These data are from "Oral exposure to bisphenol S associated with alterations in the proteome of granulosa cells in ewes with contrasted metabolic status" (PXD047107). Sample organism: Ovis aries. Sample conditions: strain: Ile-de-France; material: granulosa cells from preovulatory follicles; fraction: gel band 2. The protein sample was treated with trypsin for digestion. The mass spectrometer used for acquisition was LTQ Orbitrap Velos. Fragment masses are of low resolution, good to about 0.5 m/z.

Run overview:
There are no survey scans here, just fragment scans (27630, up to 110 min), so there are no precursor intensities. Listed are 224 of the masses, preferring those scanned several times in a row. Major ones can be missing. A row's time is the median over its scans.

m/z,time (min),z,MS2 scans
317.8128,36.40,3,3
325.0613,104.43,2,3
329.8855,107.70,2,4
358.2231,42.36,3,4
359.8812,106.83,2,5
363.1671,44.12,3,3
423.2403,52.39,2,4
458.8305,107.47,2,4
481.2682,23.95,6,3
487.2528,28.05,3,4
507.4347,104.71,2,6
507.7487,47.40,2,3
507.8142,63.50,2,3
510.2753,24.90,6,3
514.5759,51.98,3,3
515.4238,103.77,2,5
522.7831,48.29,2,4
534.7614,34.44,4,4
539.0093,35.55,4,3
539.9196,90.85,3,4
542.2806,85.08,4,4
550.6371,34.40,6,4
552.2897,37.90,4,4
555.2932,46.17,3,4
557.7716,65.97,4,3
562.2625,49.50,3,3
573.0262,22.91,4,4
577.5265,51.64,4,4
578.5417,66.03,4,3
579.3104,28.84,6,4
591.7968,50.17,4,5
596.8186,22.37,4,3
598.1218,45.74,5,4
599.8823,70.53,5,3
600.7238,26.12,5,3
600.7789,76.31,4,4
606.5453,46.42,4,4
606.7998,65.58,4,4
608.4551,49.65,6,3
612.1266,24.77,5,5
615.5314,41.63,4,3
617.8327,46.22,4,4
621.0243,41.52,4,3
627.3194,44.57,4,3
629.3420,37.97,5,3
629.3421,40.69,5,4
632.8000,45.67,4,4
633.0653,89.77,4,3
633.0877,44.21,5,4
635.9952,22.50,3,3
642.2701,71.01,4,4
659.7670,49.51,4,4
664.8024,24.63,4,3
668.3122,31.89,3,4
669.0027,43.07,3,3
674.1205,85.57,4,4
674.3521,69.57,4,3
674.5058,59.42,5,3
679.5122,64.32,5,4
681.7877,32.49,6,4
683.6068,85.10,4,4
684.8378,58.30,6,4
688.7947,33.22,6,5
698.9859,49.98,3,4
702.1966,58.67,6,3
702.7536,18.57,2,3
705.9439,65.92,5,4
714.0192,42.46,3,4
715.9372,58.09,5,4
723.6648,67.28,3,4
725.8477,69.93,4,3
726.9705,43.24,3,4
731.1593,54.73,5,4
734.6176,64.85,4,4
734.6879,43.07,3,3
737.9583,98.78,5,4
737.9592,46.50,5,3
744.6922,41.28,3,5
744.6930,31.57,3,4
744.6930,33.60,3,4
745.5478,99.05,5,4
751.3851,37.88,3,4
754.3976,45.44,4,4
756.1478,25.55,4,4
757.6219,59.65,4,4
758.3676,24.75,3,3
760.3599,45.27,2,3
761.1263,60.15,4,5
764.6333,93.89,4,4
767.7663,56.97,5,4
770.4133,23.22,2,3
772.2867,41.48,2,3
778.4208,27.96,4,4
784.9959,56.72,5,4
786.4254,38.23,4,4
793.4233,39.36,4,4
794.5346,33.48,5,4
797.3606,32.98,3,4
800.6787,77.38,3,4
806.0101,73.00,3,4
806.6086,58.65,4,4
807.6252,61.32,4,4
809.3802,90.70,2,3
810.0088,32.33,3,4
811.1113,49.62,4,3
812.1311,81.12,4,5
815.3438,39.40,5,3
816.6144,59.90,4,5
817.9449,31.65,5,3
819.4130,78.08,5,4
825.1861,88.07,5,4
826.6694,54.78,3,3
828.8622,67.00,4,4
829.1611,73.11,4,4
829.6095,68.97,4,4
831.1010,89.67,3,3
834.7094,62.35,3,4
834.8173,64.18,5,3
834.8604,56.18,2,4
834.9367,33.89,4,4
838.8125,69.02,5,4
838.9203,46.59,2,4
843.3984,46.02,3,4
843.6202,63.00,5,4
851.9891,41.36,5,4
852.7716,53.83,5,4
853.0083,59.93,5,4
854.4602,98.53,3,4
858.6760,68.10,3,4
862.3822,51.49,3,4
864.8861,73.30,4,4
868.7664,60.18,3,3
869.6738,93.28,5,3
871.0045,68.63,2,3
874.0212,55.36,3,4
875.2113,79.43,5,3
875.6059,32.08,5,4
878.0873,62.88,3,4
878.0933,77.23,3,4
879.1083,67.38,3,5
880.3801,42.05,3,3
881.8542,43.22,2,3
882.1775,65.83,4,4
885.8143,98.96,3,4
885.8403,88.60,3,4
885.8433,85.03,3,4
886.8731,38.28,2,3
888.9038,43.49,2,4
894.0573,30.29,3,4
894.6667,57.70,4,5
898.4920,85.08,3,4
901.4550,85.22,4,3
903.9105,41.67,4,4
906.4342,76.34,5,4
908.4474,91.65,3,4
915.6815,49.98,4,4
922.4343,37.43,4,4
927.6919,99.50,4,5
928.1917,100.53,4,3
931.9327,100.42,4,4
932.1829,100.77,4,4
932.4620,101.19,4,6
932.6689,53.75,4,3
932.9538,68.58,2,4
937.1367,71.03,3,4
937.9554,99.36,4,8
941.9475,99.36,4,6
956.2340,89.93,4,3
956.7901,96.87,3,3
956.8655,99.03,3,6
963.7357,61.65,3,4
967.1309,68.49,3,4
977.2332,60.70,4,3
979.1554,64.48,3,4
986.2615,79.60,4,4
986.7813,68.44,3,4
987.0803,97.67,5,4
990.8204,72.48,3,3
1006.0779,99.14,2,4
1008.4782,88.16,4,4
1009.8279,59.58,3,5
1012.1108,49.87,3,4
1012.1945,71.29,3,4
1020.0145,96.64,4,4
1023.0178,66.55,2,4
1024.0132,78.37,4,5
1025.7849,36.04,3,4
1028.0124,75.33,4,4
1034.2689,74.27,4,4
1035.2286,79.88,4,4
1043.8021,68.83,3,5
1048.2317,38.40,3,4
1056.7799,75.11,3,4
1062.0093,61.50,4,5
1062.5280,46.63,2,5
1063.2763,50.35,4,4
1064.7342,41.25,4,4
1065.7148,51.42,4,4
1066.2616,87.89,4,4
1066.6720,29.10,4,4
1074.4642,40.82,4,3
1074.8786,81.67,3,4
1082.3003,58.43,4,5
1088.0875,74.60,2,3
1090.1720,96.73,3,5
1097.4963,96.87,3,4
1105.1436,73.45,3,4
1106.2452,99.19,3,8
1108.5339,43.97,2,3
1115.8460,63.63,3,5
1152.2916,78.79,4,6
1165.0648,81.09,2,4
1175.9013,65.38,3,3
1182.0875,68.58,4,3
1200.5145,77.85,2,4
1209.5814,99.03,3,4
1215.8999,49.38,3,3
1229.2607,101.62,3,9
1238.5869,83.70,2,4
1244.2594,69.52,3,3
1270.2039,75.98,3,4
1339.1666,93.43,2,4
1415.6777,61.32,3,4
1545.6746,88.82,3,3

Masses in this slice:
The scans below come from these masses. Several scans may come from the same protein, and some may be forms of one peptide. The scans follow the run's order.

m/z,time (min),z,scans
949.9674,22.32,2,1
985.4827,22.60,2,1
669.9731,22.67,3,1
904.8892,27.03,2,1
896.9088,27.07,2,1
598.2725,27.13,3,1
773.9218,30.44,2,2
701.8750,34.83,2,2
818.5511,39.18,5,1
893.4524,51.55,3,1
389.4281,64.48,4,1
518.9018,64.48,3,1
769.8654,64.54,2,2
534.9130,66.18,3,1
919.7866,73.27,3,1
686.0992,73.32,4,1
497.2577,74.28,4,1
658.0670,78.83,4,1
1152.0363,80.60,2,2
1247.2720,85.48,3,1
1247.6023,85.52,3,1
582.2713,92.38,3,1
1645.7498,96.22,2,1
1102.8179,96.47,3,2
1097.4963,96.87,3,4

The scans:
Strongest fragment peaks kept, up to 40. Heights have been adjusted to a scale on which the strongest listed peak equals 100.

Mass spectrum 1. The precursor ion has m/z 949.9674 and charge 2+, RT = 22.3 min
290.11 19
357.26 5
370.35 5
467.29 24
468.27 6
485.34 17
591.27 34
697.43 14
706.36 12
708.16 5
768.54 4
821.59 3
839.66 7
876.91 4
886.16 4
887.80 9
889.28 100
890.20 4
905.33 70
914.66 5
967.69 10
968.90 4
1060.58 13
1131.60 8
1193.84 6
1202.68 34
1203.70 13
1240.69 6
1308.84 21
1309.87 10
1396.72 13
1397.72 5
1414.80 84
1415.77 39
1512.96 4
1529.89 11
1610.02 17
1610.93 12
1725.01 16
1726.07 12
Interpreted peaks: 1414.80 y12 | 1415.77 y12 13C | 1202.68 y10 | 591.27 y4 | 467.29 b4-18 | 1308.84 b12 | 290.11 y2 | 485.34 b4 | 1610.02 b14 | 1725.01 b15 | 697.43 b6 | 1203.70 y10 13C | 1060.58 y8 | 1396.72 y12-18 | 1610.93 b14 13C | 706.36 y5 | 1726.07 b15 13C | 1529.89 y13 | 967.69 b9 | 1309.87 b12 13C | 1131.60 y9 | 839.66 b8 | 1193.84 b11 | 708.16 y12^2+ | 914.66 y7-18 | 370.35 b3 | 886.16 y15^2+ | 768.54 b7 | 821.59 b8-18
Assignment: KIKDPDAAKPEDWDDR [99%]

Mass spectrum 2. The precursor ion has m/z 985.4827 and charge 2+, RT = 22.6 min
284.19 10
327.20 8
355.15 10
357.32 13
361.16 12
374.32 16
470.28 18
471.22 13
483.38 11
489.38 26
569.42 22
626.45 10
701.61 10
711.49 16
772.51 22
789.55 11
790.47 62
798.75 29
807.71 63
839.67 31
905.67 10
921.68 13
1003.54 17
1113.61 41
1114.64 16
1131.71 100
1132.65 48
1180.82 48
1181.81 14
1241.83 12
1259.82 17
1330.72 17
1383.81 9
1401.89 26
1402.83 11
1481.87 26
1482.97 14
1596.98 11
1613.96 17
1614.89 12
Interpreted peaks: 1131.71 y9 | 807.71 y14^2+ | 790.47 y6 | 1132.65 y9 13C | 1180.82 b11 | 839.67 b8 | 489.38 y4 | 1401.89 y12 | 1481.87 b13 | 772.51 y6-18 | 569.42 b5 | 1613.96 y14 | 1330.72 y11 | 1259.82 y10 | 374.32 y3 | 711.49 b7 | 1482.97 b13 13C | 1181.81 b11 13C | 357.32 b3 | 1614.89 y14 13C | 1241.83 y10-18 | 1402.83 y12 13C | 1596.98 b14 | 701.61 y12^2+ | 905.67 y7 | 1383.81 y12-18
Assignment: IKDPDAAKPEDWDDRAK [98%]

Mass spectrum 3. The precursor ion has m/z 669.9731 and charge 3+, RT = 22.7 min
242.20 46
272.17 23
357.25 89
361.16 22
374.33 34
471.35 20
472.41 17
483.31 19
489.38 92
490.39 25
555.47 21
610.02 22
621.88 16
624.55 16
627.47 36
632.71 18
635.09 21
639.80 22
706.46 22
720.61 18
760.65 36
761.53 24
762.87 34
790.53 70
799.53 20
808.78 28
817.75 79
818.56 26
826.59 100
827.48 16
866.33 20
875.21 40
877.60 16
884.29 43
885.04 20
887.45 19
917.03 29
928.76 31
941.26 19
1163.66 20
Interpreted peaks: 826.59 y14^2+ | 489.38 y4 | 357.25 b3 | 817.75 b14^2+ | 790.53 y6 | 242.20 b2 | 884.29 y15^2+ | 760.65 b13^2+ | 374.33 y3 | 490.39 y4 13C | 610.02 b11^2+ | 471.35 y4-18 | 632.71 y16^3+ | 877.60 b8
Assignment: IKDPDAAKPEDWDDRAK with a calcium ion in place of two protons (+37.947 Da) (unlocalised) [40%]

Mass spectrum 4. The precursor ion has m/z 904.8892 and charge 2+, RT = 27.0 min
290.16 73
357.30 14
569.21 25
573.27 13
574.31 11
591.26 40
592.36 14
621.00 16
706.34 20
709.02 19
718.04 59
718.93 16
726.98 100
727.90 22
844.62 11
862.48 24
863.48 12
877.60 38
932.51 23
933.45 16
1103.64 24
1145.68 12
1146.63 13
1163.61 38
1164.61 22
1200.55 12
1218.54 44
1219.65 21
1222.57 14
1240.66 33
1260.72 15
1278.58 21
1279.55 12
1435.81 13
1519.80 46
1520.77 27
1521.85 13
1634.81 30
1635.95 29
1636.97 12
Interpreted peaks: -
Assignment: not identified

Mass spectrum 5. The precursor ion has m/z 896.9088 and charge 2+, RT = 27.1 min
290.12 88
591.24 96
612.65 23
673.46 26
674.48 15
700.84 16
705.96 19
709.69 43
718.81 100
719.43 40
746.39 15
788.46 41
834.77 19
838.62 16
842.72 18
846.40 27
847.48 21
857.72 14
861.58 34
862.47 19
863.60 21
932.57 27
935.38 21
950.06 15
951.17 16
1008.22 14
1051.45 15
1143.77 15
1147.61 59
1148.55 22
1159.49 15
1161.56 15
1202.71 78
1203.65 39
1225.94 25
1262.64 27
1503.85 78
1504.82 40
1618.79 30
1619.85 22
Relative to scan 1, this peptide measures about 106.12 Da lighter. Shared peaks include that scan's y2. Moved by the same mass: scan 1's b9 to 861.58 (b8 here), b14 to 1503.85 (b13 here), b15 to 1618.79 (b14 here).
Interpreted peaks: 718.81 y12^2+ | 591.24 y4 or b5 | 290.12 y2 | 1503.85 b13 | 1202.71 y10 or b11 | 1504.82 b13 13C | 861.58 b8 | 1618.79 b14 | 932.57 y7 | 1619.85 b14 13C | 862.47 b8 13C
Assignment: IKDPDAAKPEDWDDR with a sodium ion in place of a proton (+21.982 Da); the site is not settled [90%]

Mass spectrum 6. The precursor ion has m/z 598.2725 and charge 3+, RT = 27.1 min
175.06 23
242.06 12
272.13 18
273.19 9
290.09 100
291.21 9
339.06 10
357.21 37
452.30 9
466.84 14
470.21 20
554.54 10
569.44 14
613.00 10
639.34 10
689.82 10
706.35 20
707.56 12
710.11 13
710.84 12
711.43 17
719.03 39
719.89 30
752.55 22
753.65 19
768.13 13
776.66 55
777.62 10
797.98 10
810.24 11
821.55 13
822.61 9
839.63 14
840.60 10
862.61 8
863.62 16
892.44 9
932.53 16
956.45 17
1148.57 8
Against scan 2, the neutral mass is about 177.16 Da lighter. The peaks in common include scan 2's b3, b5, b7 and b8. Moved by the same mass, divided by the ion's charge: that scan's y12^2+ to 613.00 (y10^2+ here), y14^2+ to 719.03 (y12^2+ here).
Interpreted peaks: 290.09 y2 | 776.66 y13^2+ | 719.03 y12^2+ | 357.21 b3 | 175.06 y1 | 752.55 b13^2+ | 706.35 y5 | 272.13 y2-18 | 711.43 b7 | 839.63 b8 | 569.44 b5 | 821.55 b8-18 | 242.06 b2 | 810.24 b14^2+ | 613.00 y10^2+ | 822.61 b8-18 13C
Assignment: IKDPDAAKPEDWDDR, carrying a sodium ion in place of a proton (+21.982 Da) at an undetermined site [90%]

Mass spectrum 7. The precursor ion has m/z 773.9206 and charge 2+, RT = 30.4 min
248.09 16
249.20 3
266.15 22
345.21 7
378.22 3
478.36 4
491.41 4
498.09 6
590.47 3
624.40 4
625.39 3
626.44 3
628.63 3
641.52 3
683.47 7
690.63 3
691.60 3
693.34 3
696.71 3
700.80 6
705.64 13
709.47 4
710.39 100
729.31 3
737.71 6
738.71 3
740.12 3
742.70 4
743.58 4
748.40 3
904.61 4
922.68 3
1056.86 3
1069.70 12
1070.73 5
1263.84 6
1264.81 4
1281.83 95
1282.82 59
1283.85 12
Interpreted peaks: 1281.83 y12 | 1282.82 y12 13C | 266.15 b2 | 248.09 b2-18 | 705.64 y13^2+ | 1069.70 y10 | 345.21 b3-18 | 1263.84 y12-18 | 1070.73 y10 13C | 478.36 b4 | 491.41 y5 | 904.61 y9-18 | 922.68 y9 | 378.22 y4 | 590.47 y6 | 625.39 b5 | 641.52 y12^2+
Assignment: HKPDFGKFVLSSGK [99%]

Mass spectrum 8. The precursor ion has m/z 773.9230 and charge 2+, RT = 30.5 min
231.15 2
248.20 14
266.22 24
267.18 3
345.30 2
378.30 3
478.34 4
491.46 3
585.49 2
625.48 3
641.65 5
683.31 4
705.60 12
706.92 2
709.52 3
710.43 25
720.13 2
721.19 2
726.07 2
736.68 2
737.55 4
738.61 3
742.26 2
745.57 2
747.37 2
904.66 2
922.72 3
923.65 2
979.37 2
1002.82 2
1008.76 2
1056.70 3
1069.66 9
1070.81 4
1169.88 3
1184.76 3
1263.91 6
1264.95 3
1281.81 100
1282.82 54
Same precursor as scan 7 and at about the same time. The peaks in common include that scan's b5, y4, y5, y9, y10, y12, y12^2+ and y13^2+.
Interpreted peaks: 1281.81 y12 | 1282.82 y12 13C | 266.22 b2 | 248.20 b2-18 | 705.60 y13^2+ | 1069.66 y10 | 1263.91 y12-18 | 641.65 y12^2+ | 1070.81 y10 13C | 737.55 y7 | 478.34 b4 | 625.48 b5 | 491.46 y5 | 1169.88 b10 | 922.72 y9 | 378.30 y4 | 1056.70 b9 | 1184.76 y11 | 1264.95 y12-18 13C | 585.49 b10^2+ | 345.30 b3-18 | 923.65 y9 13C | 904.66 y9-18
Assignment: HKPDFGKFVLSSGK [99%]

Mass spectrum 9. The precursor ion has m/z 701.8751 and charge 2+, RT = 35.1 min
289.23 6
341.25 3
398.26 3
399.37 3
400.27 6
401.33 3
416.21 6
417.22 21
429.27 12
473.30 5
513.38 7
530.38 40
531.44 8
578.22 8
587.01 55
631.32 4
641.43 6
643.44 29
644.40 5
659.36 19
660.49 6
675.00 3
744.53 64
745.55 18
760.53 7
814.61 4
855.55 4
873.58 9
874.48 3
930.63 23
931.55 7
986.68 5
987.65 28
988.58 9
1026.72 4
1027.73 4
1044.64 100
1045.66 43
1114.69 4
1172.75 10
Interpreted peaks: -
Assignment: no reliable match

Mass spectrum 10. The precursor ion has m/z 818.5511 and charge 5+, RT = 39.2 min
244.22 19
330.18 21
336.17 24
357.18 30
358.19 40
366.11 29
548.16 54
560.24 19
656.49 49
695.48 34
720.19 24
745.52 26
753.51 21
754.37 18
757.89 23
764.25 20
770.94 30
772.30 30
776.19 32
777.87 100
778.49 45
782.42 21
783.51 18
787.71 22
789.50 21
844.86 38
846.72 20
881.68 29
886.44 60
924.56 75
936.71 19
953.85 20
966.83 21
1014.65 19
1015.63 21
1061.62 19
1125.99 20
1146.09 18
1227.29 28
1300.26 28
Interpreted peaks: -
Assignment: no reliable match

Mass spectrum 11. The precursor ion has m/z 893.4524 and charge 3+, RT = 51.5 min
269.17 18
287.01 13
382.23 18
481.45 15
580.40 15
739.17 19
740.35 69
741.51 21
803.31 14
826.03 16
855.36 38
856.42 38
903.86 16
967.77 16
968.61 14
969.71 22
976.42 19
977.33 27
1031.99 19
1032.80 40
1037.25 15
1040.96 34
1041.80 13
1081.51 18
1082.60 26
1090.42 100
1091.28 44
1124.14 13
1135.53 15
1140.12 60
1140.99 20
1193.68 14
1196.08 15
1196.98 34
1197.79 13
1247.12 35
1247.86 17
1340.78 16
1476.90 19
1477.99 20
Interpreted peaks: 1090.42 y19^2+ | 740.35 y7 | 1140.12 y20^2+ | 856.42 b15^2+ | 855.36 y8 | 1247.12 y22^2+ | 1040.96 y18^2+ | 1196.98 y21^2+ | 977.33 y17^2+ | 741.51 y7 13C | 382.23 b4-18 | 269.17 b3-18 | 1340.78 y12 | 903.86 y16^2+ or b16-18^2+ | 481.45 b5-18 | 1135.53 b21^2+ | 580.40 y6 | 803.31 y14^2+ | 1193.68 y11-18 | 287.01 b3
Assignment: GQTLVVQFTVKHEQN[Deamidated]IDC[Carbamidomethyl]GGGYVK [40%]; or GQTLVVQFTVKHEQ[Deamidated]NIDC[Carbamidomethyl]GGGYVK [30%]; or GQTLVVQ[Deamidated]FTVKHEQNIDC[Carbamidomethyl]GGGYVK [10%]; or GQTLVVQFTVKHEQNIDC[Carbamidomethyl]GGGYVK as its M+1 isotope [5%]

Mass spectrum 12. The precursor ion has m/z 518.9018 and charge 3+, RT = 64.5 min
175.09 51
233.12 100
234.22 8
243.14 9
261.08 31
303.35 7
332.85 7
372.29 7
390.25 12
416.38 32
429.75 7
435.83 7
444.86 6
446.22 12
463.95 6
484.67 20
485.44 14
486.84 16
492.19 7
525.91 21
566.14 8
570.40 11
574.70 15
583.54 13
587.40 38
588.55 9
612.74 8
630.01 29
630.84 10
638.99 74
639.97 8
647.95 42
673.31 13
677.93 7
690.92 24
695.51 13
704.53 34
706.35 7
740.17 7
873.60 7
Interpreted peaks: 233.12 a2 | 638.99 y10-18^2+ | 175.09 y1 | 647.95 y10^2+ | 587.40 y5 | 704.53 y11^2+ | 416.38 y3 | 261.08 b2 | 690.92 b11^2+ | 484.67 b7^2+ | 583.54 y9^2+ | 695.51 y11-18^2+ | 390.25 b3 | 570.40 b9^2+ or y5-17 | 588.55 y5 13C | 243.14 b2-18 | 706.35 b5 | 303.35 y2 | 372.29 b3-18
Assignment: FLEDYFDGNLKR and a calcium ion in place of two protons (+37.947 Da), position not fixed by the fragments [90%]

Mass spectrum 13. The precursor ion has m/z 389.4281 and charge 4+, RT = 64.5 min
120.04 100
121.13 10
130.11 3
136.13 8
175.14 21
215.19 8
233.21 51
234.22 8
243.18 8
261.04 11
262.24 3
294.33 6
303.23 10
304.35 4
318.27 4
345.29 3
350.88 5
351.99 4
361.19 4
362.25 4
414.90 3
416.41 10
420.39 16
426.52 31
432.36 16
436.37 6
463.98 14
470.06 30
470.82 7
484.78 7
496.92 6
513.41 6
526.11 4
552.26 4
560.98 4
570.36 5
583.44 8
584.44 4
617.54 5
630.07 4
Interpreted peaks: -
Assignment: no peptide assigned

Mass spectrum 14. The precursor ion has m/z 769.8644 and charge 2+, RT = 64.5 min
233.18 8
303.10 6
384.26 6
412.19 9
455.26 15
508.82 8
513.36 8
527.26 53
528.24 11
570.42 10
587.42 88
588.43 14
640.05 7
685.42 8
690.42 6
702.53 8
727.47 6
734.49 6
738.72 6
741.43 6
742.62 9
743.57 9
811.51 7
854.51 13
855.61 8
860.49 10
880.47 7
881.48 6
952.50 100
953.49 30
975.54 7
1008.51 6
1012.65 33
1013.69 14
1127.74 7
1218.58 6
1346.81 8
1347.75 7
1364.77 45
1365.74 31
Compared with scan 12, the neutral mass is about 15.97 Da lighter. Shared peaks include scan 12's y5. Moved by the same mass, divided by the ion's charge: that scan's b5 to 690.42, y10^2+ to 640.05.
Interpreted peaks: 952.50 b7 | 587.42 y5 | 527.26 b4 | 1364.77 b11 | 1012.65 y8 | 1365.74 b11 13C | 953.49 b7 13C | 1013.69 y8 13C | 588.43 y5 13C | 528.24 b4 13C | 570.42 y5-17 | 412.19 b3 | 1346.81 b11-18 | 513.36 y4-17 | 702.53 y6 | 233.18 a2 | 685.42 y6-17 | 640.05 y10^2+ | 1127.74 y9 | 384.26 a3 | 690.42 b5 | 1218.58 b10-18
Assignment: FLEDYFDGNLKR plus a sodium ion in place of a proton (+21.982 Da), site not determined [90%]

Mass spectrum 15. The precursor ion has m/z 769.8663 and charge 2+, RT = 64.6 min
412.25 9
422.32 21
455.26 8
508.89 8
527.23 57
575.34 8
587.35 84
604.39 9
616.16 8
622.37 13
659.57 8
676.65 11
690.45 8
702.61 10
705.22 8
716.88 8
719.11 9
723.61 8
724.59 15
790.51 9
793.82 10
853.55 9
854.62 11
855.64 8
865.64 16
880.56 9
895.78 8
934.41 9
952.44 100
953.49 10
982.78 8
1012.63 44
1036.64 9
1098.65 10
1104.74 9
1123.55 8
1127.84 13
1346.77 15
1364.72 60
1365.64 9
Same precursor as scan 14 and at about the same time. The peaks in common include scan 14's b3, b4, b5, b7, b11, y5, y6 and y8.
Interpreted peaks: 952.44 b7 | 587.35 y5 | 1364.72 b11 | 527.23 b4 | 1012.63 y8 | 1346.77 b11-18 | 702.61 y6 | 953.49 b7 13C | 934.41 b7-18 | 412.25 b3 | 1365.64 b11 13C | 690.45 b5 | 1123.55 b9
Assignment: FLEDYFDGNLKR with a sodium ion in place of a proton (+21.982 Da) (unlocalised) [90%]

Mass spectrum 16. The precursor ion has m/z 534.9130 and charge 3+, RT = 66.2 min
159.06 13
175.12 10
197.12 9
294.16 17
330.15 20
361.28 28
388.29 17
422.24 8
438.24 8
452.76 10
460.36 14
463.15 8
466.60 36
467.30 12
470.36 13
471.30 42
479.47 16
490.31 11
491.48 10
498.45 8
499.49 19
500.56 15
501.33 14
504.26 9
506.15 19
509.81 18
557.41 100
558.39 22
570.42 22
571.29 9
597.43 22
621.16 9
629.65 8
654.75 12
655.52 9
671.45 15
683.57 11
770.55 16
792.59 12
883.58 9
Interpreted peaks: 557.41 y5 | 466.60 b8^2+ | 361.28 y3 | 558.39 y5 13C | 671.45 y6 | 460.36 y4 | 175.12 y1
Assignment: SAWLSGYENPVVSR + a calcium ion in place of two protons (+37.947 Da) (site open) [90%]

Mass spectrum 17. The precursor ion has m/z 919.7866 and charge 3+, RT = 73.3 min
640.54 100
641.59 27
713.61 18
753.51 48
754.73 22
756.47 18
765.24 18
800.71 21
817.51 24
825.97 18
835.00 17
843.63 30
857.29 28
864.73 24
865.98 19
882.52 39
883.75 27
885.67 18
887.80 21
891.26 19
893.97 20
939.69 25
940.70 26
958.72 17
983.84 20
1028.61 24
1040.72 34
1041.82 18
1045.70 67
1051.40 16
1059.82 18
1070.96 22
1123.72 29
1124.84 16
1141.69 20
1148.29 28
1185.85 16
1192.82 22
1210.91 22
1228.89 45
Interpreted peaks: 640.54 y6 | 1045.70 b9 | 753.51 y7 | 1228.89 y12 | 882.52 y8 | 1040.72 y10 | 843.63 b7 | 1123.72 y11-18 | 857.29 y16^2+ | 641.59 y6 13C | 939.69 y9 | 1028.61 b9-17 | 864.73 y8-18 | 1192.82 b10 | 1141.69 y11 | 1041.82 y10 13C | 1059.82 b19^2+ | 1124.84 y11-18 13C
Assignment: KTFSHELSDFGLESTTGEIPVVAVR + a calcium ion in place of two protons (+37.947 Da) (site open) [40%]

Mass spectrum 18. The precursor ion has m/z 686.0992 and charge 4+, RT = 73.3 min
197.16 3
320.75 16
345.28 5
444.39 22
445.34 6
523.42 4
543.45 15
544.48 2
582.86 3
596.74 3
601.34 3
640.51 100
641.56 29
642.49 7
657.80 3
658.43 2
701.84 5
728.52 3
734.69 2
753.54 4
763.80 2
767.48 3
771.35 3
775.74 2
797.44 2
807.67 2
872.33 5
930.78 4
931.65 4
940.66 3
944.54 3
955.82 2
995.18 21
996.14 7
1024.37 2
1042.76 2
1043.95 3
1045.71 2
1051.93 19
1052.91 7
Interpreted peaks: 640.51 y6 | 641.56 y6 13C | 444.39 y4 | 995.18 b18^2+ | 1051.93 b19^2+ | 320.75 y6^2+ | 543.45 y5 | 445.34 y4 13C | 345.28 y3 | 753.54 y7 | 523.42 b9^2+ | 601.34 b5 | 1045.71 b9 | 544.48 y5 13C
Assignment: KTFSHELSDFGLESTTGEIPVVAVR, carrying a sodium ion in place of a proton (+21.982 Da) at an undetermined site [40%]

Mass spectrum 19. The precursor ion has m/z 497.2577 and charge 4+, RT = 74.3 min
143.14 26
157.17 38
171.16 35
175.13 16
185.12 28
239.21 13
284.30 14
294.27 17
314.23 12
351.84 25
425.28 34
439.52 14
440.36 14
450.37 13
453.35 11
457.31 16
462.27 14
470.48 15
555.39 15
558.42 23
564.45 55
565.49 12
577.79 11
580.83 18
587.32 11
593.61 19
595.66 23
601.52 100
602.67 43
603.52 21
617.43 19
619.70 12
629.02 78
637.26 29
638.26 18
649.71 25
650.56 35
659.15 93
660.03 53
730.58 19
Interpreted peaks: 601.52 y14^3+ | 629.02 y10^2+ | 564.45 y9^2+ | 157.17 a2 or y1-18 | 425.28 y7^2+ | 185.12 b2 | 351.84 y6^2+ | 617.43 b5 | 730.58 b6 | 294.27 y5^2+ | 175.13 y1 | 470.48 b4 | 314.23 b3 | 587.32 y5 | 453.35 b4-17
Assignment: ALERFLEDYFDGNLKR [99%]

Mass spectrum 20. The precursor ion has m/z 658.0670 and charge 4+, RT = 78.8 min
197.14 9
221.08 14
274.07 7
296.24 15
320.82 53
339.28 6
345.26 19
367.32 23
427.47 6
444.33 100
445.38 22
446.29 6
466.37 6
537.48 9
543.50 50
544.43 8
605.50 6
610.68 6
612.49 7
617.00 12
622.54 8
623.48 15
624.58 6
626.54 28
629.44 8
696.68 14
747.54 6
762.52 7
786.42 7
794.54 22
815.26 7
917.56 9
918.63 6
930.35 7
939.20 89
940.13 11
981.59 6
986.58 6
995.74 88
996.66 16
Interpreted peaks: 444.33 y4 | 939.20 y18^2+ or b17^2+ | 995.74 y19^2+ or b18^2+ | 320.82 b5^2+ or y6^2+ | 543.50 y5 | 445.38 y4 13C | 794.54 y22^3+ | 345.26 y3 | 623.48 y6-17 | 221.08 a2 | 622.54 y6-18 | 544.43 y5 13C | 274.07 y2 | 786.42 b14-18^2+ | 624.58 y6-17 13C
Assignment: TFSHELSDFGLESTTGEIPVVAVR with a calcium ion in place of two protons (+37.947 Da) (unlocalised) [40%]

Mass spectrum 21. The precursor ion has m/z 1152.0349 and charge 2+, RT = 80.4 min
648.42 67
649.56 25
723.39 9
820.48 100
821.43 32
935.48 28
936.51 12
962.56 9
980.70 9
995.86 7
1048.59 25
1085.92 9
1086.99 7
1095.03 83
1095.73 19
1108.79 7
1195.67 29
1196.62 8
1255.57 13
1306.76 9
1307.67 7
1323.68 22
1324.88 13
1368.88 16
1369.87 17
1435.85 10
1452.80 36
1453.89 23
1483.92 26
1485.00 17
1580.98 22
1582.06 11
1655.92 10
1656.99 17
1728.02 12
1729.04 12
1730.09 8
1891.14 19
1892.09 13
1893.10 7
Interpreted peaks: 820.48 y7 | 648.42 y5 | 1452.80 y12 | 821.43 y7 13C | 1195.67 y10 | 935.48 y8 | 1483.92 b12 | 1048.59 y9 | 649.56 y5 13C | 1453.89 y12 13C | 1580.98 y13 | 1323.68 y11 | 1891.14 y15 | 1485.00 b12 13C | 1369.87 b11 13C | 1368.88 b11 | 1892.09 y15 13C | 1728.02 y14 | 1729.04 y14 13C | 936.51 y8 13C | 1582.06 y13 13C | 1655.92 b14 | 1306.76 y11-17 | 962.56 b8-18 | 723.39 b6 | 980.70 b8 | 1196.62 y10 13C | 1108.79 b9 | 1307.67 y11-17 13C | 995.86 y16^2+
Assignment: DPTVYFKEQFLDGDGWTER [99%]

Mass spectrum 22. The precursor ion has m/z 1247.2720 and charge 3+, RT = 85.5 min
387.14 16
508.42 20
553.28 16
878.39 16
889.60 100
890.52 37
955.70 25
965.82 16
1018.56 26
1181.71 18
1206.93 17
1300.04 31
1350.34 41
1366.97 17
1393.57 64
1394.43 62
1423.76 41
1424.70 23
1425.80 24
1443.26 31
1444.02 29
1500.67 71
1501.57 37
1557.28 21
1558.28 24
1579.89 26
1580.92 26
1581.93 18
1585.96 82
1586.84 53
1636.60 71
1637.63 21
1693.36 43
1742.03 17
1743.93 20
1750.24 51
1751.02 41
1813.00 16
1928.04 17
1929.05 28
Interpreted peaks: 889.60 y7 | 1585.96 b15 | 1500.67 y27^2+ | 1393.57 y25^2+ | 1586.84 b15 13C | 1750.24 y32^2+ | 1423.76 y12 | 890.52 y7 13C | 1580.92 y14 13C | 1018.56 y8 | 1579.89 y14 | 955.70 b9 or y17-18^2+ | 1424.70 y12 13C | 508.42 y4 | 1181.71 y9 | 1928.04 y17 | 1813.00 b17
Assignment: IQDLTGLDVSTAEELQVANYGVGGQYEPHFDFAR [90%]

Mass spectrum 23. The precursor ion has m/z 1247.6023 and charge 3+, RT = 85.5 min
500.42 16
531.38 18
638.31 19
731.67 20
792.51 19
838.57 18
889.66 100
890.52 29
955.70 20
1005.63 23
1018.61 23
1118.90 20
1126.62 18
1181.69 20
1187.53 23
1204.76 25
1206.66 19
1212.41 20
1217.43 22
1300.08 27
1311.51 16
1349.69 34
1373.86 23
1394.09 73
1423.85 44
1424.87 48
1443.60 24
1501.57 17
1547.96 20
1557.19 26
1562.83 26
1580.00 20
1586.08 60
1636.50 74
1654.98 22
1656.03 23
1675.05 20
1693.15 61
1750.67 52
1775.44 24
Interpreted peaks: 889.66 y7 | 1636.50 y30^2+ | 1394.09 y25^2+ | 1693.15 y31^2+ | 1586.08 y29^2+ or b15 | 1750.67 y32^2+ | 1424.87 y12 13C | 1423.85 y12 | 1349.69 y11-17 or y24^2+ | 890.52 y7 13C | 1300.08 y23^2+ | 1562.83 y14-17 | 1557.19 y28^2+ | 1443.60 y26^2+ | 1018.61 y8 | 1005.63 y18-18^2+ | 1675.05 b31^2+ | 955.70 b9 | 1181.69 y9 | 1580.00 y14 | 792.51 y6 | 838.57 b8-18
Assignment: IQDLTGLDVSTAEELQVAN[Deamidated]YGVGGQYEPHFDFAR [40%]; or IQDLTGLDVSTAEELQ[Deamidated]VANYGVGGQYEPHFDFAR [20%]; or IQDLTGLDVSTAEELQVANYGVGGQYEPHFDFAR as its M+1 isotope [15%]; or IQDLTGLDVSTAEELQVANYGVGGQ[Deamidated]YEPHFDFAR [10%]

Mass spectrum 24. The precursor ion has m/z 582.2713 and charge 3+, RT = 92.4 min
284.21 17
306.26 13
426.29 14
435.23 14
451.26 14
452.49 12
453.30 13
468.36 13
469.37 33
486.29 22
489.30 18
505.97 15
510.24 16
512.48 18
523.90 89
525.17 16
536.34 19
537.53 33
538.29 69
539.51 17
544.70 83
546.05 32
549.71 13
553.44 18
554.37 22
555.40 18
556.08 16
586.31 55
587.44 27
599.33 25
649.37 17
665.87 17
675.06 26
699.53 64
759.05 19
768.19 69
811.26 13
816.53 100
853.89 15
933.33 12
Interpreted peaks: 816.53 y13^2+ | 523.90 b8^2+ | 768.19 y12^2+ | 699.53 y6 | 586.31 y5 | 587.44 y5 13C | 675.06 y11^2+ | 599.33 b5 | 489.30 y4
Assignment: IPWSDFFDLPSLNR + a calcium ion in place of two protons (+37.947 Da) (site open) [90%]

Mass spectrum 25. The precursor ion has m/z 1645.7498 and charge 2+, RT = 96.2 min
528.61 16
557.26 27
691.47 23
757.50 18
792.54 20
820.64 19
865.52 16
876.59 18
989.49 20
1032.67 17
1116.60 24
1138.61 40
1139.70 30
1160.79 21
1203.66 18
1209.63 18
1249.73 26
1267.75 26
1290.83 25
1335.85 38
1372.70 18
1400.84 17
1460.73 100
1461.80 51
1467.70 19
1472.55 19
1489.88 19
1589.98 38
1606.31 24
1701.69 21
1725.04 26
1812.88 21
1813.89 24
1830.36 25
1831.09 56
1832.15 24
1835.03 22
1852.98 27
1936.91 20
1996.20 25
Interpreted peaks: 1460.73 b13 | 1831.09 y16 | 1461.80 b13 13C | 1138.61 y10 | 1589.98 b14 | 1139.70 y10 13C | 1249.73 y11-18 | 1267.75 y11 | 1813.89 y16-18 13C | 1832.15 y16 13C | 691.47 y6 | 1812.88 y16-18 | 1701.69 y15 | 989.49 a9 | 820.64 y7 | 1467.70 y13 | 876.59 a8 | 757.50 b7 | 1203.66 a11
Assignment: SGTIFDNFLITNDEAYAEEFGNETWGVTK and a sodium ion in place of a proton (+21.982 Da), position not fixed by the fragments [40%]

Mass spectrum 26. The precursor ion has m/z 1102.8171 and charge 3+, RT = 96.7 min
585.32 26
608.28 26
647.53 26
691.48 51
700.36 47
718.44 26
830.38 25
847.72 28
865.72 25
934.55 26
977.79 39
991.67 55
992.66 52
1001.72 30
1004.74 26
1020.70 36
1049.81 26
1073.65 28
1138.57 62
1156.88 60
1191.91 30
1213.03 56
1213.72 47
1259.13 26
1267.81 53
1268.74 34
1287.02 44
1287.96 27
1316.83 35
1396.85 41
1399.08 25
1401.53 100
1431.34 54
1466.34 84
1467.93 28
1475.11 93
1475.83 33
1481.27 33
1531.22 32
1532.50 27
Interpreted peaks: 1401.53 y24^2+ | 1475.11 y25^2+ | 1138.57 y10 | 1156.88 y20^2+ | 1213.03 y21^2+ | 991.67 y9 | 1267.81 y11 | 691.48 y6 | 1287.02 y22^2+ | 1396.85 y12 | 1020.70 b18^2+ | 1268.74 y11 13C | 1531.22 y26^2+ | 1191.91 b11-18 | 1467.93 y13 | 718.44 b7-17 | 1049.81 y18^2+ | 934.55 y8
Assignment: SGTIFDNFLITNDEAYAEEFGNETWGVTK, carrying a calcium ion in place of two protons (+37.947 Da) at an undetermined site [90%]

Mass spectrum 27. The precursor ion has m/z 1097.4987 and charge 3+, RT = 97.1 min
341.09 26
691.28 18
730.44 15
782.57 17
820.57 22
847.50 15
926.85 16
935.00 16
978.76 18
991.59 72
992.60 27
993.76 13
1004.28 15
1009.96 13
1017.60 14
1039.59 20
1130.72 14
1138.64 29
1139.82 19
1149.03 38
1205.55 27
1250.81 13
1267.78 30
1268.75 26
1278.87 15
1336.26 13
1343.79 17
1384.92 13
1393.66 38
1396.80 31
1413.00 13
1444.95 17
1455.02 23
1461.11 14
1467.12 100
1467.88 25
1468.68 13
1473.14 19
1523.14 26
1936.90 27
Interpreted peaks: 1467.12 y25^2+ | 991.59 y9 | 1396.80 y12 | 1267.78 y11 or y22^2+ | 1138.64 y10 | 992.60 y9 13C | 1523.14 y26^2+ | 820.57 y7 | 1139.82 y10 13C | 1130.72 b10 | 1017.60 b9
Assignment: SGTIFDNFLITNDEAYAEEFGNETWGVTK and a sodium ion in place of a proton (+21.982 Da), position not fixed by the fragments [40%]

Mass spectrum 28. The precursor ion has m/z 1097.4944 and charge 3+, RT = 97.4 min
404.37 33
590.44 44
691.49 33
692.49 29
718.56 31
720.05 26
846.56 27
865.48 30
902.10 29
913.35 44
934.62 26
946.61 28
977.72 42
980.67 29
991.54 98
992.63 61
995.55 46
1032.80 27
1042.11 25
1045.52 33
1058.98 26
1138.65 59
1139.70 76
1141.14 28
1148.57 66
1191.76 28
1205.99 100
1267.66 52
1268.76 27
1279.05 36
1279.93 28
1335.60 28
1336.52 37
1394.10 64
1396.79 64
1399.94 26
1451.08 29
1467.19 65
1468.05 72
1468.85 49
Interpreted peaks: -
Assignment: unidentified

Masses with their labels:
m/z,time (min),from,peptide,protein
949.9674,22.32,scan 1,KIKDPDAAKPEDWDDR,Calreticulin (A0A6P7E595)
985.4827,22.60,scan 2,IKDPDAAKPEDWDDRAK,Calreticulin (A0A6P7E595)
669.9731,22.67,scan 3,"IKDPDAAKPEDWDDRAK, carrying a calcium ion in place of two protons (+37.947 Da) at an undetermined site (only a guess)","Calreticulin (A0A6P7E595), if the peptide is right"
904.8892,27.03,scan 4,no label,-
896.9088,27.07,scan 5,IKDPDAAKPEDWDDR with a sodium ion in place of a proton (+21.982 Da) (unlocalised),Calreticulin (A0A6P7E595)
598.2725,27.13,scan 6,"IKDPDAAKPEDWDDR, carrying a sodium ion in place of a proton (+21.982 Da) at an undetermined site",Calreticulin (A0A6P7E595)
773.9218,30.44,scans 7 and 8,HKPDFGKFVLSSGK,Calreticulin (A0A6P7E595)
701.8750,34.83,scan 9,no label,-
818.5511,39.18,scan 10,no label,-
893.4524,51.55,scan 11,GQTLVVQFTVKHEQN[Deamidated]IDC[Carbamidomethyl]GGGYVK (modification uncertain),Calreticulin (A0A6P7E595)
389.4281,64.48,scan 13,no label,-
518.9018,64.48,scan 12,FLEDYFDGNLKR with a calcium ion in place of two protons (+37.947 Da); the site is not settled,PDIA3
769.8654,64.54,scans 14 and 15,FLEDYFDGNLKR + a sodium ion in place of a proton (+21.982 Da) (site open),PDIA3
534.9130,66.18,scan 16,"SAWLSGYENPVVSR and a calcium ion in place of two protons (+37.947 Da), position not fixed by the fragments",P4HA1
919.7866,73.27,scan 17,KTFSHELSDFGLESTTGEIPVVAVR + a calcium ion in place of two protons (+37.947 Da) (site open) (only a guess),"PDIA3, if the peptide is right"
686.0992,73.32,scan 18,KTFSHELSDFGLESTTGEIPVVAVR with a sodium ion in place of a proton (+21.982 Da); the site is not settled (only a guess),"PDIA3, if the peptide is right"
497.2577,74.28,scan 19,ALERFLEDYFDGNLKR,PDIA3
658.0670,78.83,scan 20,TFSHELSDFGLESTTGEIPVVAVR + a calcium ion in place of two protons (+37.947 Da) (site open) (only a guess),"PDIA3, if the peptide is right"
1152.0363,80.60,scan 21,DPTVYFKEQFLDGDGWTER,Calreticulin (A0A6P7E595)
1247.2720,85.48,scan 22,IQDLTGLDVSTAEELQVANYGVGGQYEPHFDFAR,P4HA1
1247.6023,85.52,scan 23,IQDLTGLDVSTAEELQVAN[Deamidated]YGVGGQYEPHFDFAR (only a guess),"P4HA1, if the peptide is right"
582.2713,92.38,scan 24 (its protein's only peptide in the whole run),"IPWSDFFDLPSLNR, carrying a calcium ion in place of two protons (+37.947 Da) at an undetermined site",POFUT2 (rests on one peptide)
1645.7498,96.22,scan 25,"SGTIFDNFLITNDEAYAEEFGNETWGVTK and a sodium ion in place of a proton (+21.982 Da), position not fixed by the fragments (only a guess)","Calreticulin (A0A6P7E595), if the peptide is right"
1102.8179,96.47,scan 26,SGTIFDNFLITNDEAYAEEFGNETWGVTK with a calcium ion in place of two protons (+37.947 Da) (unlocalised),Calreticulin (A0A6P7E595)
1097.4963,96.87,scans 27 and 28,SGTIFDNFLITNDEAYAEEFGNETWGVTK with a sodium ion in place of a proton (+21.982 Da) (unlocalised) (only a guess),"Calreticulin (A0A6P7E595), if the peptide is right"

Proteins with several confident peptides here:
- Scans 1, 2, 5, 6, 7, 8, 11, 21 and 26: 7 peptides of Calreticulin (JEQ12_016251, A0A6P7E595). These scans cover residues 18-36, 42-55, 88-111, 207-224 and 323-351 of its 417 residues. Scans 3, 25 and 27 may belong here too.
- Scans 12, 14, 15 and 19: 2 peptides of Protein disulfide isomerase family A member 3 (PDIA3, A0AC11CY82). These scans cover residues 348-363 of its 512 residues. Scans 17, 18 and 20 may belong here too.
- Scans 16 and 22: 2 peptides of Prolyl 4-hydroxylase subunit alpha 1 (P4HA1, A0AC11C8N8). These scans cover residues 383-396 and 401-434 of its 534 residues. Scan 23 may belong here too.